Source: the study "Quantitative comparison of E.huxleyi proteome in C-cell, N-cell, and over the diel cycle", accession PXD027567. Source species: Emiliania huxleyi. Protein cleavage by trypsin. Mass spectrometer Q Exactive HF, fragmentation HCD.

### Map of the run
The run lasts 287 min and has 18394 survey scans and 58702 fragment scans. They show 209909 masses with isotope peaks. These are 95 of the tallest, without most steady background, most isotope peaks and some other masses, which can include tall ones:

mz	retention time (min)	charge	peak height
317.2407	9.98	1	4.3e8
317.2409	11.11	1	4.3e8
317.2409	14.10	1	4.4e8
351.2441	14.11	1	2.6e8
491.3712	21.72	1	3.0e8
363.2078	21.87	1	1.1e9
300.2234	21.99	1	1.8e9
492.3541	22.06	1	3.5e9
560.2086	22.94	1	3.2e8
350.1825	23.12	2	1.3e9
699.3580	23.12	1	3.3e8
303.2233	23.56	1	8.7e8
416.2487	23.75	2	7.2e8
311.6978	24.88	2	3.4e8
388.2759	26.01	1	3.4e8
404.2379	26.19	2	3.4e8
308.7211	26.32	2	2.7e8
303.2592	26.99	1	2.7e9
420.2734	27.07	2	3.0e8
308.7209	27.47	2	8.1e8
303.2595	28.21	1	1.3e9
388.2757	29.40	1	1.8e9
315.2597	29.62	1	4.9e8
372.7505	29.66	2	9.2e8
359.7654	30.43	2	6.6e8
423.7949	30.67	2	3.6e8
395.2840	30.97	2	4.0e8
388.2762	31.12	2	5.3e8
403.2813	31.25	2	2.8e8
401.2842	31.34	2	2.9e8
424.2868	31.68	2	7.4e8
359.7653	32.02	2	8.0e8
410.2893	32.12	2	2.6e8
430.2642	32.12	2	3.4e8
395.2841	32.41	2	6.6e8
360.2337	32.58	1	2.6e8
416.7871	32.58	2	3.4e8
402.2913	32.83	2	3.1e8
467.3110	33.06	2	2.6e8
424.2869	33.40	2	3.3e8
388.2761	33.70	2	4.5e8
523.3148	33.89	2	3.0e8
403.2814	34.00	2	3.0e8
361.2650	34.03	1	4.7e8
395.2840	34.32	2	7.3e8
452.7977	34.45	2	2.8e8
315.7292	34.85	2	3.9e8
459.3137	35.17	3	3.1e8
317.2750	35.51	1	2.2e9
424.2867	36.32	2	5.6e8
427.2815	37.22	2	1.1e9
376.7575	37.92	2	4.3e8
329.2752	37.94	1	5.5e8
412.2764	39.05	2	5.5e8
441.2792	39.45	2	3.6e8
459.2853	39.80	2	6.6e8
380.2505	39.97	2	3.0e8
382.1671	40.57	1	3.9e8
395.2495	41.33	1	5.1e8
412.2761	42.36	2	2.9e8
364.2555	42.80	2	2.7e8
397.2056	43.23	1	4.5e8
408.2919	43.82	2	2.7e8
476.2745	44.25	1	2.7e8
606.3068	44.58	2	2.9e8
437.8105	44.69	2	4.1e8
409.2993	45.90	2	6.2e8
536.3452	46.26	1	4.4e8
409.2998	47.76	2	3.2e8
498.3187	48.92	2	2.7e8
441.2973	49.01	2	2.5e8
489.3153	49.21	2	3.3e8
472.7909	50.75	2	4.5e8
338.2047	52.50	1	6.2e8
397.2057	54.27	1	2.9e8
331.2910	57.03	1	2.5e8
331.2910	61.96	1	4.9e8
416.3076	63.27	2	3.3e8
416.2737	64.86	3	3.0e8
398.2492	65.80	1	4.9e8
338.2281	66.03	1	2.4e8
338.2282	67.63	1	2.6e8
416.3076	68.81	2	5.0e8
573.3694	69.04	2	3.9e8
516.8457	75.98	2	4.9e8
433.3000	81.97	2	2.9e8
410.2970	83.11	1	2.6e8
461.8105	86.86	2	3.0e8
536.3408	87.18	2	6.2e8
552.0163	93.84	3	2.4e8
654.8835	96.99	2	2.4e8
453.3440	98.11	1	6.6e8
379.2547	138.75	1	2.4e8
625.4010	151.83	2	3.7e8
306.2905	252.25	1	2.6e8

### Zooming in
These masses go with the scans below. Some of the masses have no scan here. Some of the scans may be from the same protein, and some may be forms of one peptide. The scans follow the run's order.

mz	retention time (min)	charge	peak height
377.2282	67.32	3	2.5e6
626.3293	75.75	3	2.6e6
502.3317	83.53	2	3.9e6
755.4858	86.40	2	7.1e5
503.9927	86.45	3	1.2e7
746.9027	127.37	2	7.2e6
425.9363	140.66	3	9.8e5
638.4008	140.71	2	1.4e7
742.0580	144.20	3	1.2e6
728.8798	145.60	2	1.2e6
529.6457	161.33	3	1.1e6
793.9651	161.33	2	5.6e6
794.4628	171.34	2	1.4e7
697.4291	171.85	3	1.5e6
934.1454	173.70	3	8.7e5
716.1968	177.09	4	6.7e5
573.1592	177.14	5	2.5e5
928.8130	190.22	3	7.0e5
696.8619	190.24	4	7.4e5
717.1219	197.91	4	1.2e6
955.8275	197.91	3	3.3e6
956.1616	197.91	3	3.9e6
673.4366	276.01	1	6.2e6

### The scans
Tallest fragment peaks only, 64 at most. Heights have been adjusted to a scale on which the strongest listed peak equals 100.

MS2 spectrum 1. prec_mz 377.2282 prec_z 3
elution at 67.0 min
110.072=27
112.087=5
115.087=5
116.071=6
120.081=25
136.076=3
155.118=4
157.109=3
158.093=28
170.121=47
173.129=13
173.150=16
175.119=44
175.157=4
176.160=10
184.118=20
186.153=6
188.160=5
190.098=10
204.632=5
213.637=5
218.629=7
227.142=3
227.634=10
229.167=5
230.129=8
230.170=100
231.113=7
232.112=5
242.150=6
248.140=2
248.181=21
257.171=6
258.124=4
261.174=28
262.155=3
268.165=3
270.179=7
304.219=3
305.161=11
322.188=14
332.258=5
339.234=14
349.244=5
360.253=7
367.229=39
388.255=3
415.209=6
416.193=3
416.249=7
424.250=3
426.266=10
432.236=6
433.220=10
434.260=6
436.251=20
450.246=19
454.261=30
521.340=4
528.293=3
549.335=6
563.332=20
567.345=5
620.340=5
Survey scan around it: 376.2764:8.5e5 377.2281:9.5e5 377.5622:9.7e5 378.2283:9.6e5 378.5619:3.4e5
First choice: (tmt)-HSLLQFR (99%)
Protein: Clathrin heavy chain linker core motif domain-containing protein (EHUX00137_LOCUS25316, A0A7S3SR03)
Fragment assignments: 110.072 = immonium H; 112.087 = immonium R-NH3; 120.081 = immonium F; 157.109 = y1-H2O; 158.093 = y1-NH3; 175.119 = y1; 184.118 = b1 2+; 218.629 = b2-H2O 2+; 227.634 = b2 2+; 230.170 = whole tag; 242.150 = internal-LQ; 305.161 = y2-NH3; 322.188 = y2; 339.234 = a1; 367.229 = b1; 426.266 = a2; 432.236 = y3-H2O; 433.220 = y3-NH3; 436.251 = b2-H2O; 450.246 = y3; 454.261 = b2; 549.335 = b3-H2O; 563.332 = y4; 567.345 = b3

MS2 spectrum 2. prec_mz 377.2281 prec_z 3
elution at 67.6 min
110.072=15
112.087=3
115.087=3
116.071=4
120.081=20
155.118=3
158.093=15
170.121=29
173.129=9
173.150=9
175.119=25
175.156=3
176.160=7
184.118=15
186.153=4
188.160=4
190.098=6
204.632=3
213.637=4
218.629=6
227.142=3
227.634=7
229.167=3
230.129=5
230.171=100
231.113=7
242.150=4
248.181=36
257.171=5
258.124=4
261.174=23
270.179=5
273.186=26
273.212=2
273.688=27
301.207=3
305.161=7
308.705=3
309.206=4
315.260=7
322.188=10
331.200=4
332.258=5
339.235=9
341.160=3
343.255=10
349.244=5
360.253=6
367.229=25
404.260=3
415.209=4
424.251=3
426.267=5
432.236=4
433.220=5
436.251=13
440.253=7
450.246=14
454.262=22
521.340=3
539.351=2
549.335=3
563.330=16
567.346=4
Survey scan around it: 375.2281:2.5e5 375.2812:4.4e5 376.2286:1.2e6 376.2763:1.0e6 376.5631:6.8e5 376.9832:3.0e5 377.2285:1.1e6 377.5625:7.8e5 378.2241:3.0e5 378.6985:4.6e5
Same precursor as scan 1. The peaks in common include that scan's b1 2+, b2, b2 2+, b3, y1, y2, y3 and y4.
First choice: (tmt)-HSLLQFR (99%)
Protein: Clathrin heavy chain linker core motif domain-containing protein (EHUX00137_LOCUS25316, A0A7S3SR03)
Fragment assignments: 110.072 = immonium H; 112.087 = immonium R-NH3; 120.081 = immonium F; 158.093 = y1-NH3; 175.119 = y1; 184.118 = b1 2+; 218.629 = b2-H2O 2+; 227.634 = b2 2+; 230.171 = whole tag; 305.161 = y2-NH3; 322.188 = y2; 339.235 = a1; 367.229 = b1; 426.267 = a2; 432.236 = y3-H2O; 433.220 = y3-NH3; 436.251 = b2-H2O; 450.246 = y3; 454.262 = b2; 539.351 = a3; 549.335 = b3-H2O; 563.330 = y4; 567.346 = b3

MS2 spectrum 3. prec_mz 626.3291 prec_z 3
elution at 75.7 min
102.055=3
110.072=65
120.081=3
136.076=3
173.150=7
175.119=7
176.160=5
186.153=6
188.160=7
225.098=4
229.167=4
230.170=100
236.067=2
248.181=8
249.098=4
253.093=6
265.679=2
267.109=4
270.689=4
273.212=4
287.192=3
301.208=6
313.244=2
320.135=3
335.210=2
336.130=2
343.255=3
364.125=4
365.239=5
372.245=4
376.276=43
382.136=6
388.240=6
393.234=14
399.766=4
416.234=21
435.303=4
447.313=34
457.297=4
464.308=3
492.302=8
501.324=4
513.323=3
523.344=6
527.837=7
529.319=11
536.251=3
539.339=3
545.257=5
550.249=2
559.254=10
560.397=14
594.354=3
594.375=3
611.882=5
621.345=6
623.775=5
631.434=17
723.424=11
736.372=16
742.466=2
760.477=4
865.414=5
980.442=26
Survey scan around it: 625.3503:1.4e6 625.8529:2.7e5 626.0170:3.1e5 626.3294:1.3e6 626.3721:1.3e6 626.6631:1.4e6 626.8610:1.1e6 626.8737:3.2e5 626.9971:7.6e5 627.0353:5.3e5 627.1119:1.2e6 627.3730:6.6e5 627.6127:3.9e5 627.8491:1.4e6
First choice: (tmt)-YVEDEDHEALAK(tmt) (99%)
Protein: Clathrin heavy chain linker core motif domain-containing protein (EHUX00137_LOCUS25316, A0A7S3SR03)
Fragment assignments: 102.055 = immonium E; 110.072 = immonium H; 136.076 = immonium Y; 225.098 = internal-DH-CO; 230.170 = whole tag; 249.098 = internal-HE-H2O; 253.093 = internal-DH; 267.109 = internal-HE; 364.125 = internal-EDH-H2O; 365.239 = a1; 376.276 = y1; 382.136 = internal-EDH; 393.234 = b1; 447.313 = y2; 464.308 = a2; 492.302 = b2; 550.249 = b7-H2O 2+; 559.254 = b7 2+; 560.397 = y3; 621.345 = b3; 623.775 = b8 2+; 631.434 = y4; 736.372 = b4; 742.466 = y5-H2O; 760.477 = y5; 865.414 = b5; 980.442 = b6

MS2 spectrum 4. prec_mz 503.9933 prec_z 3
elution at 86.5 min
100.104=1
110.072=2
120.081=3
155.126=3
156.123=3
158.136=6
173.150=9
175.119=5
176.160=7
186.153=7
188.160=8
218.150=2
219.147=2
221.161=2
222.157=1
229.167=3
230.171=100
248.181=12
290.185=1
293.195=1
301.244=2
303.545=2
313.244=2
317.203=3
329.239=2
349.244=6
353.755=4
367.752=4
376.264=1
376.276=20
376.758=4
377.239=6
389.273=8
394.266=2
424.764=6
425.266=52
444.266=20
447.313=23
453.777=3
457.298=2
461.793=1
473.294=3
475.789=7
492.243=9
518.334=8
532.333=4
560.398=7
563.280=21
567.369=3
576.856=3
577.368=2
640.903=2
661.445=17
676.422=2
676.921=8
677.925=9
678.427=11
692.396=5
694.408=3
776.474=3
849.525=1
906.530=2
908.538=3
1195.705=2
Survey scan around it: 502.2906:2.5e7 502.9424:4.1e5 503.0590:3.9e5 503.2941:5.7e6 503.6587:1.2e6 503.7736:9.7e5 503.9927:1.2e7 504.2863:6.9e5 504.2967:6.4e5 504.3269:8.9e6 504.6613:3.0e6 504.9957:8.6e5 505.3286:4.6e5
First choice: (tmt)-FK(tmt)DTIAK(tmt) (99%)
Protein: Clathrin heavy chain linker core motif domain-containing protein (EHUX00137_LOCUS25316, A0A7S3SR03)
Fragment assignments: 120.081 = immonium F; 230.171 = whole tag; 349.244 = a1; 367.752 = b2 2+; 376.276 = y1; 377.239 = b1; 425.266 = b3 2+; 447.313 = y2; 475.789 = b4 2+; 532.333 = b5 2+; 560.398 = y3; 567.369 = y6 2+; 661.445 = y4; 776.474 = y5; 849.525 = b3

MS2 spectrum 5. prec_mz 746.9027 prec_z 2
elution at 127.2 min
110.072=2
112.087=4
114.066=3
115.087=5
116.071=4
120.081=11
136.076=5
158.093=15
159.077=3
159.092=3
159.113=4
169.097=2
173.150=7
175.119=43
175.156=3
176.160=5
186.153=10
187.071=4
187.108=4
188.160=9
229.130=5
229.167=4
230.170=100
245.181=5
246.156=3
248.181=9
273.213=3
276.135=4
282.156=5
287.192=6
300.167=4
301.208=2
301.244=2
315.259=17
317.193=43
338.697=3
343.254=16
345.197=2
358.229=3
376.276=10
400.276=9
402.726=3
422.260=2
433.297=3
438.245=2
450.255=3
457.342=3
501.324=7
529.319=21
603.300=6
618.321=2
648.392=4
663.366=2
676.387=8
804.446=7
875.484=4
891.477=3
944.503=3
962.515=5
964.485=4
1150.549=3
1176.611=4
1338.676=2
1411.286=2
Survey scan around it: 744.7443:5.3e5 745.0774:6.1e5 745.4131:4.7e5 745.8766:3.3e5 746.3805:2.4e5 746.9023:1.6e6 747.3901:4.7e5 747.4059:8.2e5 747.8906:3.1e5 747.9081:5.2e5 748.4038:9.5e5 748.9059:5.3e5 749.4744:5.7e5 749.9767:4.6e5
First choice: (tmt)-LGEFQASVDAAR (99%)
Protein: Clathrin heavy chain linker core motif domain-containing protein (EHUX00137_LOCUS25316, A0A7S3SR03)
Fragment assignments: 112.087 = immonium R-NH3; 120.081 = immonium F; 158.093 = y1-NH3; 159.077 = internal-AS; 159.113 = internal-SV-CO; 169.097 = internal-SV-H2O; 175.119 = y1; 187.071 = internal-GE; 187.108 = internal-SV; 229.130 = y2-NH3; 230.170 = whole tag; 246.156 = y2; 276.135 = internal-FQ; 300.167 = y3-NH3; 315.259 = a1; 317.193 = y3; 343.254 = b1; 400.276 = b2; 501.324 = a3; 529.319 = b3; 618.321 = y6; 648.392 = a4; 676.387 = b4; 804.446 = b5; 875.484 = b6; 944.503 = b7-H2O; 962.515 = b7; 964.485 = y9; 1150.549 = y11; 1176.611 = b9

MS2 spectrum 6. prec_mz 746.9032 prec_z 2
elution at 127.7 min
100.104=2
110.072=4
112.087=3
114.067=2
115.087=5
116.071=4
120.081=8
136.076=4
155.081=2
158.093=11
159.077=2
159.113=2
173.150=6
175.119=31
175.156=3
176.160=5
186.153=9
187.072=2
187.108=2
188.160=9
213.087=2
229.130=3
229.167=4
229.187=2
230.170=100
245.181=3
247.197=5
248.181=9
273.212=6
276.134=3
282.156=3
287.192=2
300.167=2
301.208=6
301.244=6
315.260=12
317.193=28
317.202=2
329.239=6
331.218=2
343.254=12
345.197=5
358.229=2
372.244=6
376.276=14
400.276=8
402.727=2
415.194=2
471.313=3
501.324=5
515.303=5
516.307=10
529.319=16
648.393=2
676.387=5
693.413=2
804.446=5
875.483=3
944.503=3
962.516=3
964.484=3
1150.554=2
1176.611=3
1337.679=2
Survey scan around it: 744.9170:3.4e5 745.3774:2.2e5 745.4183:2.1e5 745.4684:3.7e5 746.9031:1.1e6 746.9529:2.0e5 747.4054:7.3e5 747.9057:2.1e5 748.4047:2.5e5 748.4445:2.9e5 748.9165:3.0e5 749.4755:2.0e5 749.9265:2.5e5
Same precursor as scan 5. Recurring here: scan 5's b5, b6, b7, b9, y1, y3, y9 and y11.
First choice: (tmt)-LGEFQASVDAAR (99%)
Protein: Clathrin heavy chain linker core motif domain-containing protein (EHUX00137_LOCUS25316, A0A7S3SR03)
Fragment assignments: 112.087 = immonium R-NH3; 120.081 = immonium F; 158.093 = y1-NH3; 175.119 = y1; 229.130 = y2-NH3; 230.170 = whole tag; 300.167 = y3-NH3; 315.260 = a1; 317.193 = y3; 343.254 = b1; 400.276 = b2; 415.194 = y4-NH3; 501.324 = a3; 529.319 = b3; 648.393 = a4; 676.387 = b4; 804.446 = b5; 875.483 = b6; 944.503 = b7-H2O; 962.516 = b7; 964.484 = y9; 1150.554 = y11; 1176.611 = b9

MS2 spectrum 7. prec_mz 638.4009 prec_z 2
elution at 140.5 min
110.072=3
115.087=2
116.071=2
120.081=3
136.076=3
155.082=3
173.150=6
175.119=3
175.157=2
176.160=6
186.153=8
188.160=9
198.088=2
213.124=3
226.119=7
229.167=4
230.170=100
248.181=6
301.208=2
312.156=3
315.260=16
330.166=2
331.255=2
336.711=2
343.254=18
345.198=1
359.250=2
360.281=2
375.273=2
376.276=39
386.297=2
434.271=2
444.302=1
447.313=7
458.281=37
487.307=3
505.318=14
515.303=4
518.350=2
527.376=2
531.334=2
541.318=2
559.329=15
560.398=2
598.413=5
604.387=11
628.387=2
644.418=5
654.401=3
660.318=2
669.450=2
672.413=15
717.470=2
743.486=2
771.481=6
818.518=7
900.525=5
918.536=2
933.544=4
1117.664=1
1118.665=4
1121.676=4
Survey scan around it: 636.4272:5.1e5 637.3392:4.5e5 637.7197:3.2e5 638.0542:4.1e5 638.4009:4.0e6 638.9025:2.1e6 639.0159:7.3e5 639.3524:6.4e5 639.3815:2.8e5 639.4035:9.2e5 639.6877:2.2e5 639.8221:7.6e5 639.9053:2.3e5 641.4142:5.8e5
First choice: (tmt)-LDTLVEK(tmt) (99%)
Protein: Clathrin heavy chain linker core motif domain-containing protein (EHUX00137_LOCUS25316, A0A7S3SR03)
Fragment assignments: 230.170 = whole tag; 312.156 = internal-DTL-H2O; 315.260 = a1; 330.166 = internal-DTL; 343.254 = b1; 359.250 = y1-NH3; 376.276 = y1; 458.281 = b2; 487.307 = y2-H2O; 505.318 = y2; 531.334 = a3; 541.318 = b3-H2O; 559.329 = b3; 604.387 = y3; 644.418 = a4; 654.401 = b4-H2O; 672.413 = b4; 717.470 = y4; 743.486 = a5; 771.481 = b5; 818.518 = y5; 900.525 = b6; 933.544 = y6

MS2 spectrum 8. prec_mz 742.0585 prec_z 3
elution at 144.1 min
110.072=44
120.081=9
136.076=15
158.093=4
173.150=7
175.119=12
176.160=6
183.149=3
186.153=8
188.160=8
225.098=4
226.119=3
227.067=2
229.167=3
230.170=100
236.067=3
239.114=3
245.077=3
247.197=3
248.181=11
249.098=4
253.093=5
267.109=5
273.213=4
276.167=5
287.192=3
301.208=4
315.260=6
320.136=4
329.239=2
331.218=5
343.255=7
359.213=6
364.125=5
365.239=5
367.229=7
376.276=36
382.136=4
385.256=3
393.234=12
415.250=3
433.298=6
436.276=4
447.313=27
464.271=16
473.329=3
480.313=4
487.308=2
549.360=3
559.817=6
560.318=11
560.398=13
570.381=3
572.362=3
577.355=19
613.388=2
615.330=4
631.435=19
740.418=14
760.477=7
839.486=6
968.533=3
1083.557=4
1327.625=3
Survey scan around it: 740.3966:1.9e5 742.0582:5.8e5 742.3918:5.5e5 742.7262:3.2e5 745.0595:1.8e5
Relative to scan 3, this peptide measures about 347.19 Da heavier. Recurring here: that scan's b1, y1, y2, y3, y4 and y5. Shifted by that mass: that scan's b2 to 839.486 (b5 here), b3 to 968.533 (b6 here), b4 to 1083.557 (b7 here), b6 to 1327.625 (b9 here).
First choice: (tmt)-YALYVEDEDHEALAK(tmt) (99%)
Protein: Clathrin heavy chain linker core motif domain-containing protein (EHUX00137_LOCUS25316, A0A7S3SR03)
Fragment assignments: 110.072 = immonium H; 136.076 = immonium Y; 225.098 = internal-DH-CO; 227.067 = internal-ED-H2O; 230.170 = whole tag; 239.114 = internal-HE-CO; 245.077 = internal-ED; 249.098 = internal-HE-H2O; 253.093 = internal-DH; 267.109 = internal-HE; 364.125 = internal-EDH-H2O; 365.239 = a1; 376.276 = y1; 382.136 = internal-EDH; 393.234 = b1; 436.276 = a2; 447.313 = y2; 464.271 = b2; 549.360 = a3; 560.398 = y3; 577.355 = b3; 631.435 = y4; 740.418 = b4; 760.477 = y5; 839.486 = b5; 968.533 = b6; 1083.557 = b7; 1327.625 = b9

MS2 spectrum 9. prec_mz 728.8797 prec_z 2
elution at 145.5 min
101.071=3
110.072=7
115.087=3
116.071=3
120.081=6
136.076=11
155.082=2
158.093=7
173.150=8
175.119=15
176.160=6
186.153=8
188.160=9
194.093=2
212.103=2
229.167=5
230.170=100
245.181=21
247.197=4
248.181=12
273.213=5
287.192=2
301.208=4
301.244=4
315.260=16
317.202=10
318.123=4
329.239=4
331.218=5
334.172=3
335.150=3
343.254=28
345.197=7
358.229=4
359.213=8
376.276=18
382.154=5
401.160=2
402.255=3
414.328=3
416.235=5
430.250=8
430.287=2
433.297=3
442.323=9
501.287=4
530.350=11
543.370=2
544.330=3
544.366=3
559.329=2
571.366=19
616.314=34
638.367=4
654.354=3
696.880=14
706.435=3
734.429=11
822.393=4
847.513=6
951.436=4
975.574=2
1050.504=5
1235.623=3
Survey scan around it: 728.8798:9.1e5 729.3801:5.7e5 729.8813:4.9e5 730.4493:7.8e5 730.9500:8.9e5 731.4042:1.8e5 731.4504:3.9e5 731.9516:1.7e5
First choice: (tmt)-LVEYLQM(ox)C(cam)R (98%)
Protein: Clathrin heavy chain linker core motif domain-containing protein (EHUX00137_LOCUS25316, A0A7S3SR03)
Fragment assignments: 101.071 = immonium Q; 136.076 = immonium Y; 158.093 = y1-NH3; 175.119 = y1; 230.170 = whole tag; 315.260 = a1; 318.123 = y2-NH3; 335.150 = y2; 343.254 = b1; 414.328 = a2; 442.323 = b2; 543.370 = a3; 571.366 = b3; 696.880 = prec-CH4SO 2+; 706.435 = a4; 734.429 = b4; 822.393 = y6-CH4SO; 847.513 = b5; 951.436 = y7-CH4SO; 975.574 = b6; 1050.504 = y8-CH4SO

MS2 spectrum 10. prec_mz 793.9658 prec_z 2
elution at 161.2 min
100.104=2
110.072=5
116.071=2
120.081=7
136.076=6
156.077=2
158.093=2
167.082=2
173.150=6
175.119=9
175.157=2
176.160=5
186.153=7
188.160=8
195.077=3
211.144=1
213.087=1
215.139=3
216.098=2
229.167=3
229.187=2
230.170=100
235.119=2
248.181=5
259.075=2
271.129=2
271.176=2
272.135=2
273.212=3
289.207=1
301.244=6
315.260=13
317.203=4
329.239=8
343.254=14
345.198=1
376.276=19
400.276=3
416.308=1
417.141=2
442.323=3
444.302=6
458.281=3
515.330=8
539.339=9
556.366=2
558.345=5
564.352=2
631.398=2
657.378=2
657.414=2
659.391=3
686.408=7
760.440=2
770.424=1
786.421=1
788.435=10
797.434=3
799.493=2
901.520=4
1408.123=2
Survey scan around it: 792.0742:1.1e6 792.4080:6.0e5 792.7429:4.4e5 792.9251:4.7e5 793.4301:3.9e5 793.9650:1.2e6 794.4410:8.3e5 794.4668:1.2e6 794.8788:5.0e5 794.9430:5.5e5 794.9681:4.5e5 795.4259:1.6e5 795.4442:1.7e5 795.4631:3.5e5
First choice: (tmt)-LTNTEIFYK(tmt) (99%)
Protein: Clathrin heavy chain linker core motif domain-containing protein (EHUX00137_LOCUS25316, A0A7S3SR03)
Fragment assignments: 120.081 = immonium F; 136.076 = immonium Y; 230.170 = whole tag; 315.260 = a1; 343.254 = b1; 376.276 = y1; 416.308 = a2; 444.302 = b2; 539.339 = y2; 558.345 = b3; 631.398 = a4; 659.391 = b4; 686.408 = y3; 760.440 = a5; 770.424 = b5-H2O; 788.435 = b5; 799.493 = y4; 901.520 = b6

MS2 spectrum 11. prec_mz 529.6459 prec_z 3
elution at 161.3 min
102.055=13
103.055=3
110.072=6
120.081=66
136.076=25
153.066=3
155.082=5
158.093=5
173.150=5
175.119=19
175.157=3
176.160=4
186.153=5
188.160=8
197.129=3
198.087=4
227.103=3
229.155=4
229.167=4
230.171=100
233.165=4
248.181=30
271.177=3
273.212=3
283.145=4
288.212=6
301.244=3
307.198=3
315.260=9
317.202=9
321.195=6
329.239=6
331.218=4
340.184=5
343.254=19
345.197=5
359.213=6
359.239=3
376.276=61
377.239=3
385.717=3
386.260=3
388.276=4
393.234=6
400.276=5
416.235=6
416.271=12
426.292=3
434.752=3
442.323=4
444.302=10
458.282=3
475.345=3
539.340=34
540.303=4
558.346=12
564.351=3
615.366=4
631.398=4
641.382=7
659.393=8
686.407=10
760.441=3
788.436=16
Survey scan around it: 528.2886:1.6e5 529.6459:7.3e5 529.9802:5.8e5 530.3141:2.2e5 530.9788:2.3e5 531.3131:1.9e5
The same neutral mass as scan 10, in a different charge state and at about the same time. Shared peaks include that scan's b1, b2, b3, b4, b5, y1, y2 and y3.
First choice: (tmt)-LTNTEIFYK(tmt) (99%)
Protein: Clathrin heavy chain linker core motif domain-containing protein (EHUX00137_LOCUS25316, A0A7S3SR03)
Fragment assignments: 102.055 = immonium E; 120.081 = immonium F; 136.076 = immonium Y; 230.171 = whole tag; 315.260 = a1; 343.254 = b1; 376.276 = y1; 426.292 = b2-H2O; 444.302 = b2; 539.340 = y2; 558.346 = b3; 631.398 = a4; 641.382 = b4-H2O; 659.393 = b4; 686.407 = y3; 760.441 = a5; 788.436 = b5

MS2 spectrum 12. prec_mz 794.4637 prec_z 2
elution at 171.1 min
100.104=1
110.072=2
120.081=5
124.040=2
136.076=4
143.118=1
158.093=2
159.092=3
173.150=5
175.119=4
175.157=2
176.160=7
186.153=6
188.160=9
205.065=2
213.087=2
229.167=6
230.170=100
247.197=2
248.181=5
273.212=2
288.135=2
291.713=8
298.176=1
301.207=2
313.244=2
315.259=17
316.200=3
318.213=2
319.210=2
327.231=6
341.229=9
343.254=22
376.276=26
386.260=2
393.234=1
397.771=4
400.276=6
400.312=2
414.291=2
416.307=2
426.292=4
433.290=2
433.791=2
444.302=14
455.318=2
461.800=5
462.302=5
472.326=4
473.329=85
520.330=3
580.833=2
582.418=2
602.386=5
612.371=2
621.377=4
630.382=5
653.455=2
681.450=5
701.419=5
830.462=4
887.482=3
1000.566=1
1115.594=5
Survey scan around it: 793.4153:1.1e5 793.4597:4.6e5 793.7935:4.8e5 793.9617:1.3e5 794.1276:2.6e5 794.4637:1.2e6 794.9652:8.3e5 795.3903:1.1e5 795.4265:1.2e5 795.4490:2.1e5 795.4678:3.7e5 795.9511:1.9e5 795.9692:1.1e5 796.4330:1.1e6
First choice: none found

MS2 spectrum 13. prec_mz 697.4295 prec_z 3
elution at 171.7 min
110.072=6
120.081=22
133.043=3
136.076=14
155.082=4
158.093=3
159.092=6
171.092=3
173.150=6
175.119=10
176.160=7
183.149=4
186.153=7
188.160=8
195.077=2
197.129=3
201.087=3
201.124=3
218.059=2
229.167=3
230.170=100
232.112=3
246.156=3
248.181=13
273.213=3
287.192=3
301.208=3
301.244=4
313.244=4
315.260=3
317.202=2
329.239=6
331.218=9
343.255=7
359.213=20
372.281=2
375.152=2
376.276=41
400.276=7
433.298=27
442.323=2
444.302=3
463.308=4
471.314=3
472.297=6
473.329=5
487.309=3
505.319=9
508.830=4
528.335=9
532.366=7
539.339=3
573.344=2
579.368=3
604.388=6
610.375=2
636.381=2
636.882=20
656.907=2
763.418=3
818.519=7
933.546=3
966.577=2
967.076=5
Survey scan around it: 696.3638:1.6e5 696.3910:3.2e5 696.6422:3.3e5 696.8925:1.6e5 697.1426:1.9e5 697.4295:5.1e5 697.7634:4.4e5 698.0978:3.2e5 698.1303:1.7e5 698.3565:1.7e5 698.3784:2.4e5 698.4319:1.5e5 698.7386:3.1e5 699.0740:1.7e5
Relative to scan 7, the neutral mass is about 814.48 Da heavier. Shared peaks include scan 7's y1, y2, y3, y5 and y6.
First choice: (tmt)-EITNK(tmt)LDTLVEK(tmt) (99%)
Protein: Clathrin heavy chain linker core motif domain-containing protein (EHUX00137_LOCUS25316, A0A7S3SR03)
Fragment assignments: 230.170 = whole tag; 331.218 = a1; 359.213 = b1; 376.276 = y1; 444.302 = a2; 472.297 = b2; 487.309 = y2-H2O; 505.319 = y2; 573.344 = b3; 579.368 = b6 2+; 604.388 = y3; 636.882 = b7 2+; 818.519 = y5; 933.546 = y6

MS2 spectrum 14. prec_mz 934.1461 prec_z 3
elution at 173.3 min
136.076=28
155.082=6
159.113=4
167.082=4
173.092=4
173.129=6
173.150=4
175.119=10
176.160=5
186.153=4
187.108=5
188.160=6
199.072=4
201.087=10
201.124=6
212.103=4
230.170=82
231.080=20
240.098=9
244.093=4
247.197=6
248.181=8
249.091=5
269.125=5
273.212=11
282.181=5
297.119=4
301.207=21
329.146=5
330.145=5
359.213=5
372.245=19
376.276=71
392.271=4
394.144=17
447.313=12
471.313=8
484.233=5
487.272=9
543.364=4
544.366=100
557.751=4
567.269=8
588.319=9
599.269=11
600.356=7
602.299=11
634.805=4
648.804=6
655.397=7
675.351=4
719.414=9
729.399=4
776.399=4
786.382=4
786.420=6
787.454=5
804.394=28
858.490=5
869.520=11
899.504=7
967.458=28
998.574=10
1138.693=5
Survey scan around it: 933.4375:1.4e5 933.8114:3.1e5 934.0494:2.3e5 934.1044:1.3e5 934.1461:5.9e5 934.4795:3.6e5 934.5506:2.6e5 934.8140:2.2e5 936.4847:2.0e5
First choice: (tmt)-AGETSEYM(ox)TVISVAEQANEPAK(tmt) selected as M+1 (99%)
Protein: Clathrin heavy chain linker core motif domain-containing protein (EHUX00137_LOCUS25316, A0A7S3SR03)
Fragment assignments: 136.076 = immonium Y; 159.113 = internal-SV-CO; 173.092 = internal-AE-CO; 173.129 = internal-TV-CO; 187.108 = internal-SV; 201.087 = internal-AE; 201.124 = internal-TV; 230.170 = whole tag; 231.080 = internal-M(ox)T-H2O; 244.093 = internal-NE; 249.091 = internal-M(ox)T; 273.212 = a1; 301.207 = b1; 329.146 = internal-AEQ; 376.276 = y1; 447.313 = y2; 487.272 = b3; 544.366 = y3; 588.319 = b4; 655.397 = y4-H2O; 675.351 = b5; 776.399 = a6; 786.382 = b6-H2O; 787.454 = y5; 804.394 = b6; 858.490 = y6; 967.458 = b7

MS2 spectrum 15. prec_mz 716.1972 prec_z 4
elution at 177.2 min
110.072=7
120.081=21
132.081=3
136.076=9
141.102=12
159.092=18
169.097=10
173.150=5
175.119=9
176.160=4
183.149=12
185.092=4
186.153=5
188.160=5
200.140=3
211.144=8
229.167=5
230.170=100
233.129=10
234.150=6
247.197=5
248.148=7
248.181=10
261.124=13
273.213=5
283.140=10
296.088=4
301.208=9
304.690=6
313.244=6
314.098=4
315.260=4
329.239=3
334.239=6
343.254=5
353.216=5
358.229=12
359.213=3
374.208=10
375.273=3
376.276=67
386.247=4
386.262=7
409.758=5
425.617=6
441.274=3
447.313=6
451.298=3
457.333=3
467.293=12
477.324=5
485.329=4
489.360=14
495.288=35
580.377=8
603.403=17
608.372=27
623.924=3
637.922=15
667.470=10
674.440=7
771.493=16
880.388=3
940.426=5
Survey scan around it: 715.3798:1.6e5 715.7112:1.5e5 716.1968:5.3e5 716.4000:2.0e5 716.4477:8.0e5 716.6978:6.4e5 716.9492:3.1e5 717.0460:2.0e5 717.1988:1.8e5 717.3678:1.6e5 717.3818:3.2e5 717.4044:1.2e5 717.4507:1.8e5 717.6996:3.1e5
First choice: (tmt)-AGHLPLVK(tmt)PYLLTTQPANIK(tmt) (99%)
Protein: Clathrin heavy chain linker core motif domain-containing protein (EHUX00137_LOCUS25316, A0A7S3SR03)
Fragment assignments: 110.072 = immonium H; 136.076 = immonium Y; 141.102 = internal-PA-CO; 169.097 = internal-PA; 183.149 = internal-LP-CO; 211.144 = internal-LP; 230.170 = whole tag; 233.129 = internal-PY-CO; 248.148 = b3 2+; 261.124 = internal-PY; 273.213 = a1; 283.140 = internal-PAN; 301.208 = b1; 304.690 = b4 2+; 353.216 = b5 2+; 358.229 = b2; 374.208 = internal-PYL; 376.276 = y1; 386.247 = y5 2+; 409.758 = b6 2+; 425.617 = b8 3+; 457.333 = internal-VK(tmt); 467.293 = a3; 489.360 = y2; 495.288 = b3; 580.377 = a4; 603.403 = y3; 608.372 = b4; 637.922 = b8 2+; 667.470 = internal-PLVK(tmt); 674.440 = y4; 771.493 = y5

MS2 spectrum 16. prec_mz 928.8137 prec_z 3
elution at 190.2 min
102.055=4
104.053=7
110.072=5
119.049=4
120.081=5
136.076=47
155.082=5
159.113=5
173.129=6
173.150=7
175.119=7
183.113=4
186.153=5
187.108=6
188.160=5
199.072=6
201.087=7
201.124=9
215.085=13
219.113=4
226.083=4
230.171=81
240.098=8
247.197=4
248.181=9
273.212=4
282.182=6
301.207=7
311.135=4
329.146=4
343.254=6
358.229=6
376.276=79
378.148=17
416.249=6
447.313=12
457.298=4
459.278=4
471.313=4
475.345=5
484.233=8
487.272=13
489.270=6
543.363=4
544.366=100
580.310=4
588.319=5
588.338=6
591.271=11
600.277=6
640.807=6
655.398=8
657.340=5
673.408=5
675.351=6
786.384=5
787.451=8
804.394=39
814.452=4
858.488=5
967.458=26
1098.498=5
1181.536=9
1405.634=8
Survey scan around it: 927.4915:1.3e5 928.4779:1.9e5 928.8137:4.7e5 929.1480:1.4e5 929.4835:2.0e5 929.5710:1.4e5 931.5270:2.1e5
First choice: (tmt)-AGETSEYMTVISVAEQANEPAK(tmt) selected as M+1 (99%)
Protein: Clathrin heavy chain linker core motif domain-containing protein (EHUX00137_LOCUS25316, A0A7S3SR03)
Fragment assignments: 102.055 = immonium E; 104.053 = immonium M; 136.076 = immonium Y; 159.113 = internal-SV-CO; 173.129 = internal-TV-CO; 183.113 = internal-TV-H2O; 187.108 = internal-SV; 201.087 = internal-AE; 201.124 = internal-TV; 230.171 = whole tag; 273.212 = a1; 301.207 = b1; 311.135 = internal-AEQ-H2O; 329.146 = internal-AEQ; 358.229 = b2; 376.276 = y1; 447.313 = y2; 459.278 = a3; 487.272 = b3; 544.366 = y3; 588.319 = b4; 655.398 = y4-H2O; 657.340 = b5-H2O; 673.408 = y4; 675.351 = b5; 786.384 = b6-H2O; 787.451 = y5; 804.394 = b6; 858.488 = y6; 967.458 = b7; 1098.498 = b8; 1181.536 = b9-H2O

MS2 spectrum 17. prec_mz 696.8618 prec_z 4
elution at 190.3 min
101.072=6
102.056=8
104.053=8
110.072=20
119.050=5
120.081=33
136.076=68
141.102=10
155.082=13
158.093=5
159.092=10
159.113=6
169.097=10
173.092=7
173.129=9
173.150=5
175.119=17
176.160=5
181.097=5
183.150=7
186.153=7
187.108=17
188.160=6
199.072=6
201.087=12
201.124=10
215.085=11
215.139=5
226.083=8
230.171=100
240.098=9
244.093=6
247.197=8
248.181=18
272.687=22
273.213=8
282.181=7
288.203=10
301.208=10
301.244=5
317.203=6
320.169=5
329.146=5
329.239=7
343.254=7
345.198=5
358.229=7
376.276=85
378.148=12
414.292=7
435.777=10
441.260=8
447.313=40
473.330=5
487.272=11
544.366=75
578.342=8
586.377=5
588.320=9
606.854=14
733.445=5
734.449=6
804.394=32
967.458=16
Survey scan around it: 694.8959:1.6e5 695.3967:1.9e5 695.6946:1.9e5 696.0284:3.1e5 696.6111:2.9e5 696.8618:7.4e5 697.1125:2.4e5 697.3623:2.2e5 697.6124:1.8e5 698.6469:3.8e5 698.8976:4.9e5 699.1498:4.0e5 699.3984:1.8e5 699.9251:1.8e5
First choice: (tmt)-AGETSEYMTVISVAEQANEPAK(tmt) selected as M+1 (90%)
Protein: Clathrin heavy chain linker core motif domain-containing protein (EHUX00137_LOCUS25316, A0A7S3SR03)
Fragment assignments: 101.072 = immonium Q; 102.056 = immonium E; 104.053 = immonium M; 136.076 = immonium Y; 141.102 = internal-PA-CO; 159.113 = internal-SV-CO; 169.097 = internal-PA; 173.092 = internal-AE-CO; 173.129 = internal-TV-CO; 187.108 = internal-SV; 201.087 = internal-AE; 201.124 = internal-TV; 226.083 = internal-NE-H2O; 230.171 = whole tag; 244.093 = internal-NE; 272.687 = y3 2+; 273.213 = a1; 301.208 = b1; 329.146 = internal-AEQ; 358.229 = b2; 376.276 = y1; 447.313 = y2; 487.272 = b3; 544.366 = y3; 588.320 = b4; 804.394 = b6; 967.458 = b7

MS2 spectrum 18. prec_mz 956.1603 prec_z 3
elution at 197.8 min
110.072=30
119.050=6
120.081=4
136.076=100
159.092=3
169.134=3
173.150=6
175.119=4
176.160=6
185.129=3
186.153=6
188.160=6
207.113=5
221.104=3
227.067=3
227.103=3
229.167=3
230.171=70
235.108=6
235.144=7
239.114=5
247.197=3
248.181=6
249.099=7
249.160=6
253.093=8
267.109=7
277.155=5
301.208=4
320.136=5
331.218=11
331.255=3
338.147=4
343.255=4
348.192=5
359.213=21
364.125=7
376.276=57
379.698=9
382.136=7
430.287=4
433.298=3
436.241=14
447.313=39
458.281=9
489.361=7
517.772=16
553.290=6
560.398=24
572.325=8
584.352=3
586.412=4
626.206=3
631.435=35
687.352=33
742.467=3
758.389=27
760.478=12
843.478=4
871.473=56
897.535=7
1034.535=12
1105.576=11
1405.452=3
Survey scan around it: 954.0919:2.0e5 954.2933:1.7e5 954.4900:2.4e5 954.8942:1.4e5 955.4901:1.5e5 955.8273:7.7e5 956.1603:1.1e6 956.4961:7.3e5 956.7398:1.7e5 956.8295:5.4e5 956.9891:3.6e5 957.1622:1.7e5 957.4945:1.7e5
First choice: (tmt)-EVNDALYALYVEDEDHEALAK(tmt) selected as M+1 (99%)
Protein: Clathrin heavy chain linker core motif domain-containing protein (EHUX00137_LOCUS25316, A0A7S3SR03)
Fragment assignments: 110.072 = immonium H; 136.076 = immonium Y; 185.129 = internal-AL; 207.113 = internal-YA-CO; 230.171 = whole tag; 235.108 = internal-YA; 239.114 = internal-HE-CO; 249.099 = internal-HE-H2O; 249.160 = internal-LY-CO; 253.093 = internal-DH; 267.109 = internal-HE; 277.155 = internal-LY; 320.136 = internal-HEA-H2O; 331.218 = a1; 338.147 = internal-HEA; 348.192 = internal-ALY; 359.213 = b1; 364.125 = internal-EDH-H2O; 376.276 = y1; 382.136 = internal-EDH; 430.287 = a2; 447.313 = y2; 458.281 = b2; 560.398 = y3; 572.325 = b3; 631.435 = y4; 687.352 = b4; 742.467 = y5-H2O; 758.389 = b5; 760.478 = y5; 843.478 = a6; 871.473 = b6; 897.535 = y6; 1034.535 = b7; 1105.576 = b8

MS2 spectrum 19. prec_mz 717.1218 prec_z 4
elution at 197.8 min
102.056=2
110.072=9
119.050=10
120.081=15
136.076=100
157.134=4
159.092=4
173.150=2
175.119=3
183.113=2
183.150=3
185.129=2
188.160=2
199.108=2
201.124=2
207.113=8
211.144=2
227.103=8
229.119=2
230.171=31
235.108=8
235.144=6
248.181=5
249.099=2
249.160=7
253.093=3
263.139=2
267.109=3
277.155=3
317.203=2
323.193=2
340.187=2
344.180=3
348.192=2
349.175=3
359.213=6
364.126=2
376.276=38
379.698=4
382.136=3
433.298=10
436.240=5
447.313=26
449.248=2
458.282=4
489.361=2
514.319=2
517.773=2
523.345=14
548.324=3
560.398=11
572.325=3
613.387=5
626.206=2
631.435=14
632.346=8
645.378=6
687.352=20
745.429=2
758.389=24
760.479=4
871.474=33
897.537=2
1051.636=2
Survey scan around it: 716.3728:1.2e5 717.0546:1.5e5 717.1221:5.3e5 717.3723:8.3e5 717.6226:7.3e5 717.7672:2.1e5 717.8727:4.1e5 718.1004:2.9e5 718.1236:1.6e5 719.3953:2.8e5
Relative to scan 8, this peptide measures about 641.30 Da heavier. The peaks in common include that scan's y1, y2, y3, y4 and y5.
First choice: (tmt)-EVNDALYALYVEDEDHEALAK(tmt) (99%)
Protein: Clathrin heavy chain linker core motif domain-containing protein (EHUX00137_LOCUS25316, A0A7S3SR03)
Fragment assignments: 102.056 = immonium E; 110.072 = immonium H; 136.076 = immonium Y; 157.134 = internal-AL-CO; 185.129 = internal-AL; 201.124 = internal-VE-CO; 207.113 = internal-YA-CO; 229.119 = internal-VE; 230.171 = whole tag; 235.108 = internal-YA; 235.144 = internal-YV-CO; 249.099 = internal-HE-H2O; 249.160 = internal-LY-CO; 253.093 = internal-DH; 263.139 = internal-YV; 267.109 = internal-HE; 277.155 = internal-LY; 348.192 = internal-ALY; 359.213 = b1; 364.126 = internal-EDH-H2O; 376.276 = y1; 382.136 = internal-EDH; 447.313 = y2; 458.282 = b2; 560.398 = y3; 572.325 = b3; 631.435 = y4; 687.352 = b4; 758.389 = b5; 760.479 = y5; 871.474 = b6; 897.537 = y6

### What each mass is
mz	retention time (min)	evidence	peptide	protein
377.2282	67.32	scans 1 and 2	(tmt)-HSLLQFR	Clathrin heavy chain linker core motif domain-containing protein (A0A7S3SR03)
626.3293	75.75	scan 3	(tmt)-YVEDEDHEALAK(tmt)	Clathrin heavy chain linker core motif domain-containing protein (A0A7S3SR03)
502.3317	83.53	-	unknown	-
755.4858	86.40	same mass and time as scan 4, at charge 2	(tmt)-FK(tmt)DTIAK(tmt)	Clathrin heavy chain linker core motif domain-containing protein (A0A7S3SR03)
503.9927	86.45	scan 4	(tmt)-FK(tmt)DTIAK(tmt)	Clathrin heavy chain linker core motif domain-containing protein (A0A7S3SR03)
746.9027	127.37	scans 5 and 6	(tmt)-LGEFQASVDAAR	Clathrin heavy chain linker core motif domain-containing protein (A0A7S3SR03)
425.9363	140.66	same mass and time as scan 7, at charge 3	(tmt)-LDTLVEK(tmt)	Clathrin heavy chain linker core motif domain-containing protein (A0A7S3SR03)
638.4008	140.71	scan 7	(tmt)-LDTLVEK(tmt)	Clathrin heavy chain linker core motif domain-containing protein (A0A7S3SR03)
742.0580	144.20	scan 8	(tmt)-YALYVEDEDHEALAK(tmt)	Clathrin heavy chain linker core motif domain-containing protein (A0A7S3SR03)
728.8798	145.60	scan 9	(tmt)-LVEYLQM(ox)C(cam)R	Clathrin heavy chain linker core motif domain-containing protein (A0A7S3SR03)
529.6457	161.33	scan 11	(tmt)-LTNTEIFYK(tmt)	Clathrin heavy chain linker core motif domain-containing protein (A0A7S3SR03)
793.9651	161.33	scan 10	(tmt)-LTNTEIFYK(tmt)	Clathrin heavy chain linker core motif domain-containing protein (A0A7S3SR03)
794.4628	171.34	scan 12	unknown	-
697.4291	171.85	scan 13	(tmt)-EITNK(tmt)LDTLVEK(tmt)	Clathrin heavy chain linker core motif domain-containing protein (A0A7S3SR03)
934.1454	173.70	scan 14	(tmt)-AGETSEYM(ox)TVISVAEQANEPAK(tmt) selected as M+1	Clathrin heavy chain linker core motif domain-containing protein (A0A7S3SR03)
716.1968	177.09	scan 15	(tmt)-AGHLPLVK(tmt)PYLLTTQPANIK(tmt)	Clathrin heavy chain linker core motif domain-containing protein (A0A7S3SR03)
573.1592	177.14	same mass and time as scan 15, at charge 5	(tmt)-AGHLPLVK(tmt)PYLLTTQPANIK(tmt)	Clathrin heavy chain linker core motif domain-containing protein (A0A7S3SR03)
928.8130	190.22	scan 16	(tmt)-AGETSEYMTVISVAEQANEPAK(tmt) selected as M+1	Clathrin heavy chain linker core motif domain-containing protein (A0A7S3SR03)
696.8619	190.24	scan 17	(tmt)-AGETSEYMTVISVAEQANEPAK(tmt) selected as M+1	Clathrin heavy chain linker core motif domain-containing protein (A0A7S3SR03)
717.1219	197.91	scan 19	(tmt)-EVNDALYALYVEDEDHEALAK(tmt)	Clathrin heavy chain linker core motif domain-containing protein (A0A7S3SR03)
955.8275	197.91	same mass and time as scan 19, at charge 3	(tmt)-EVNDALYALYVEDEDHEALAK(tmt)	Clathrin heavy chain linker core motif domain-containing protein (A0A7S3SR03)
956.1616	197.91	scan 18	(tmt)-EVNDALYALYVEDEDHEALAK(tmt) selected as M+1	Clathrin heavy chain linker core motif domain-containing protein (A0A7S3SR03)
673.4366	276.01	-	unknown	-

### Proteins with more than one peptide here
- Scans 1, 2, 3, 4, 5, 6, 7, 8, 9, 10, 11, 13, 14, 15, 16, 17, 18 and 19: 12 peptides of Clathrin heavy chain linker core motif domain-containing protein (EHUX00137_LOCUS25316, A0A7S3SR03). These scans cover residues 1164-1194, 1267-1278, 1424-1439, 1475-1515, 1535-1541 and 1638-1649 of its 1713 residues.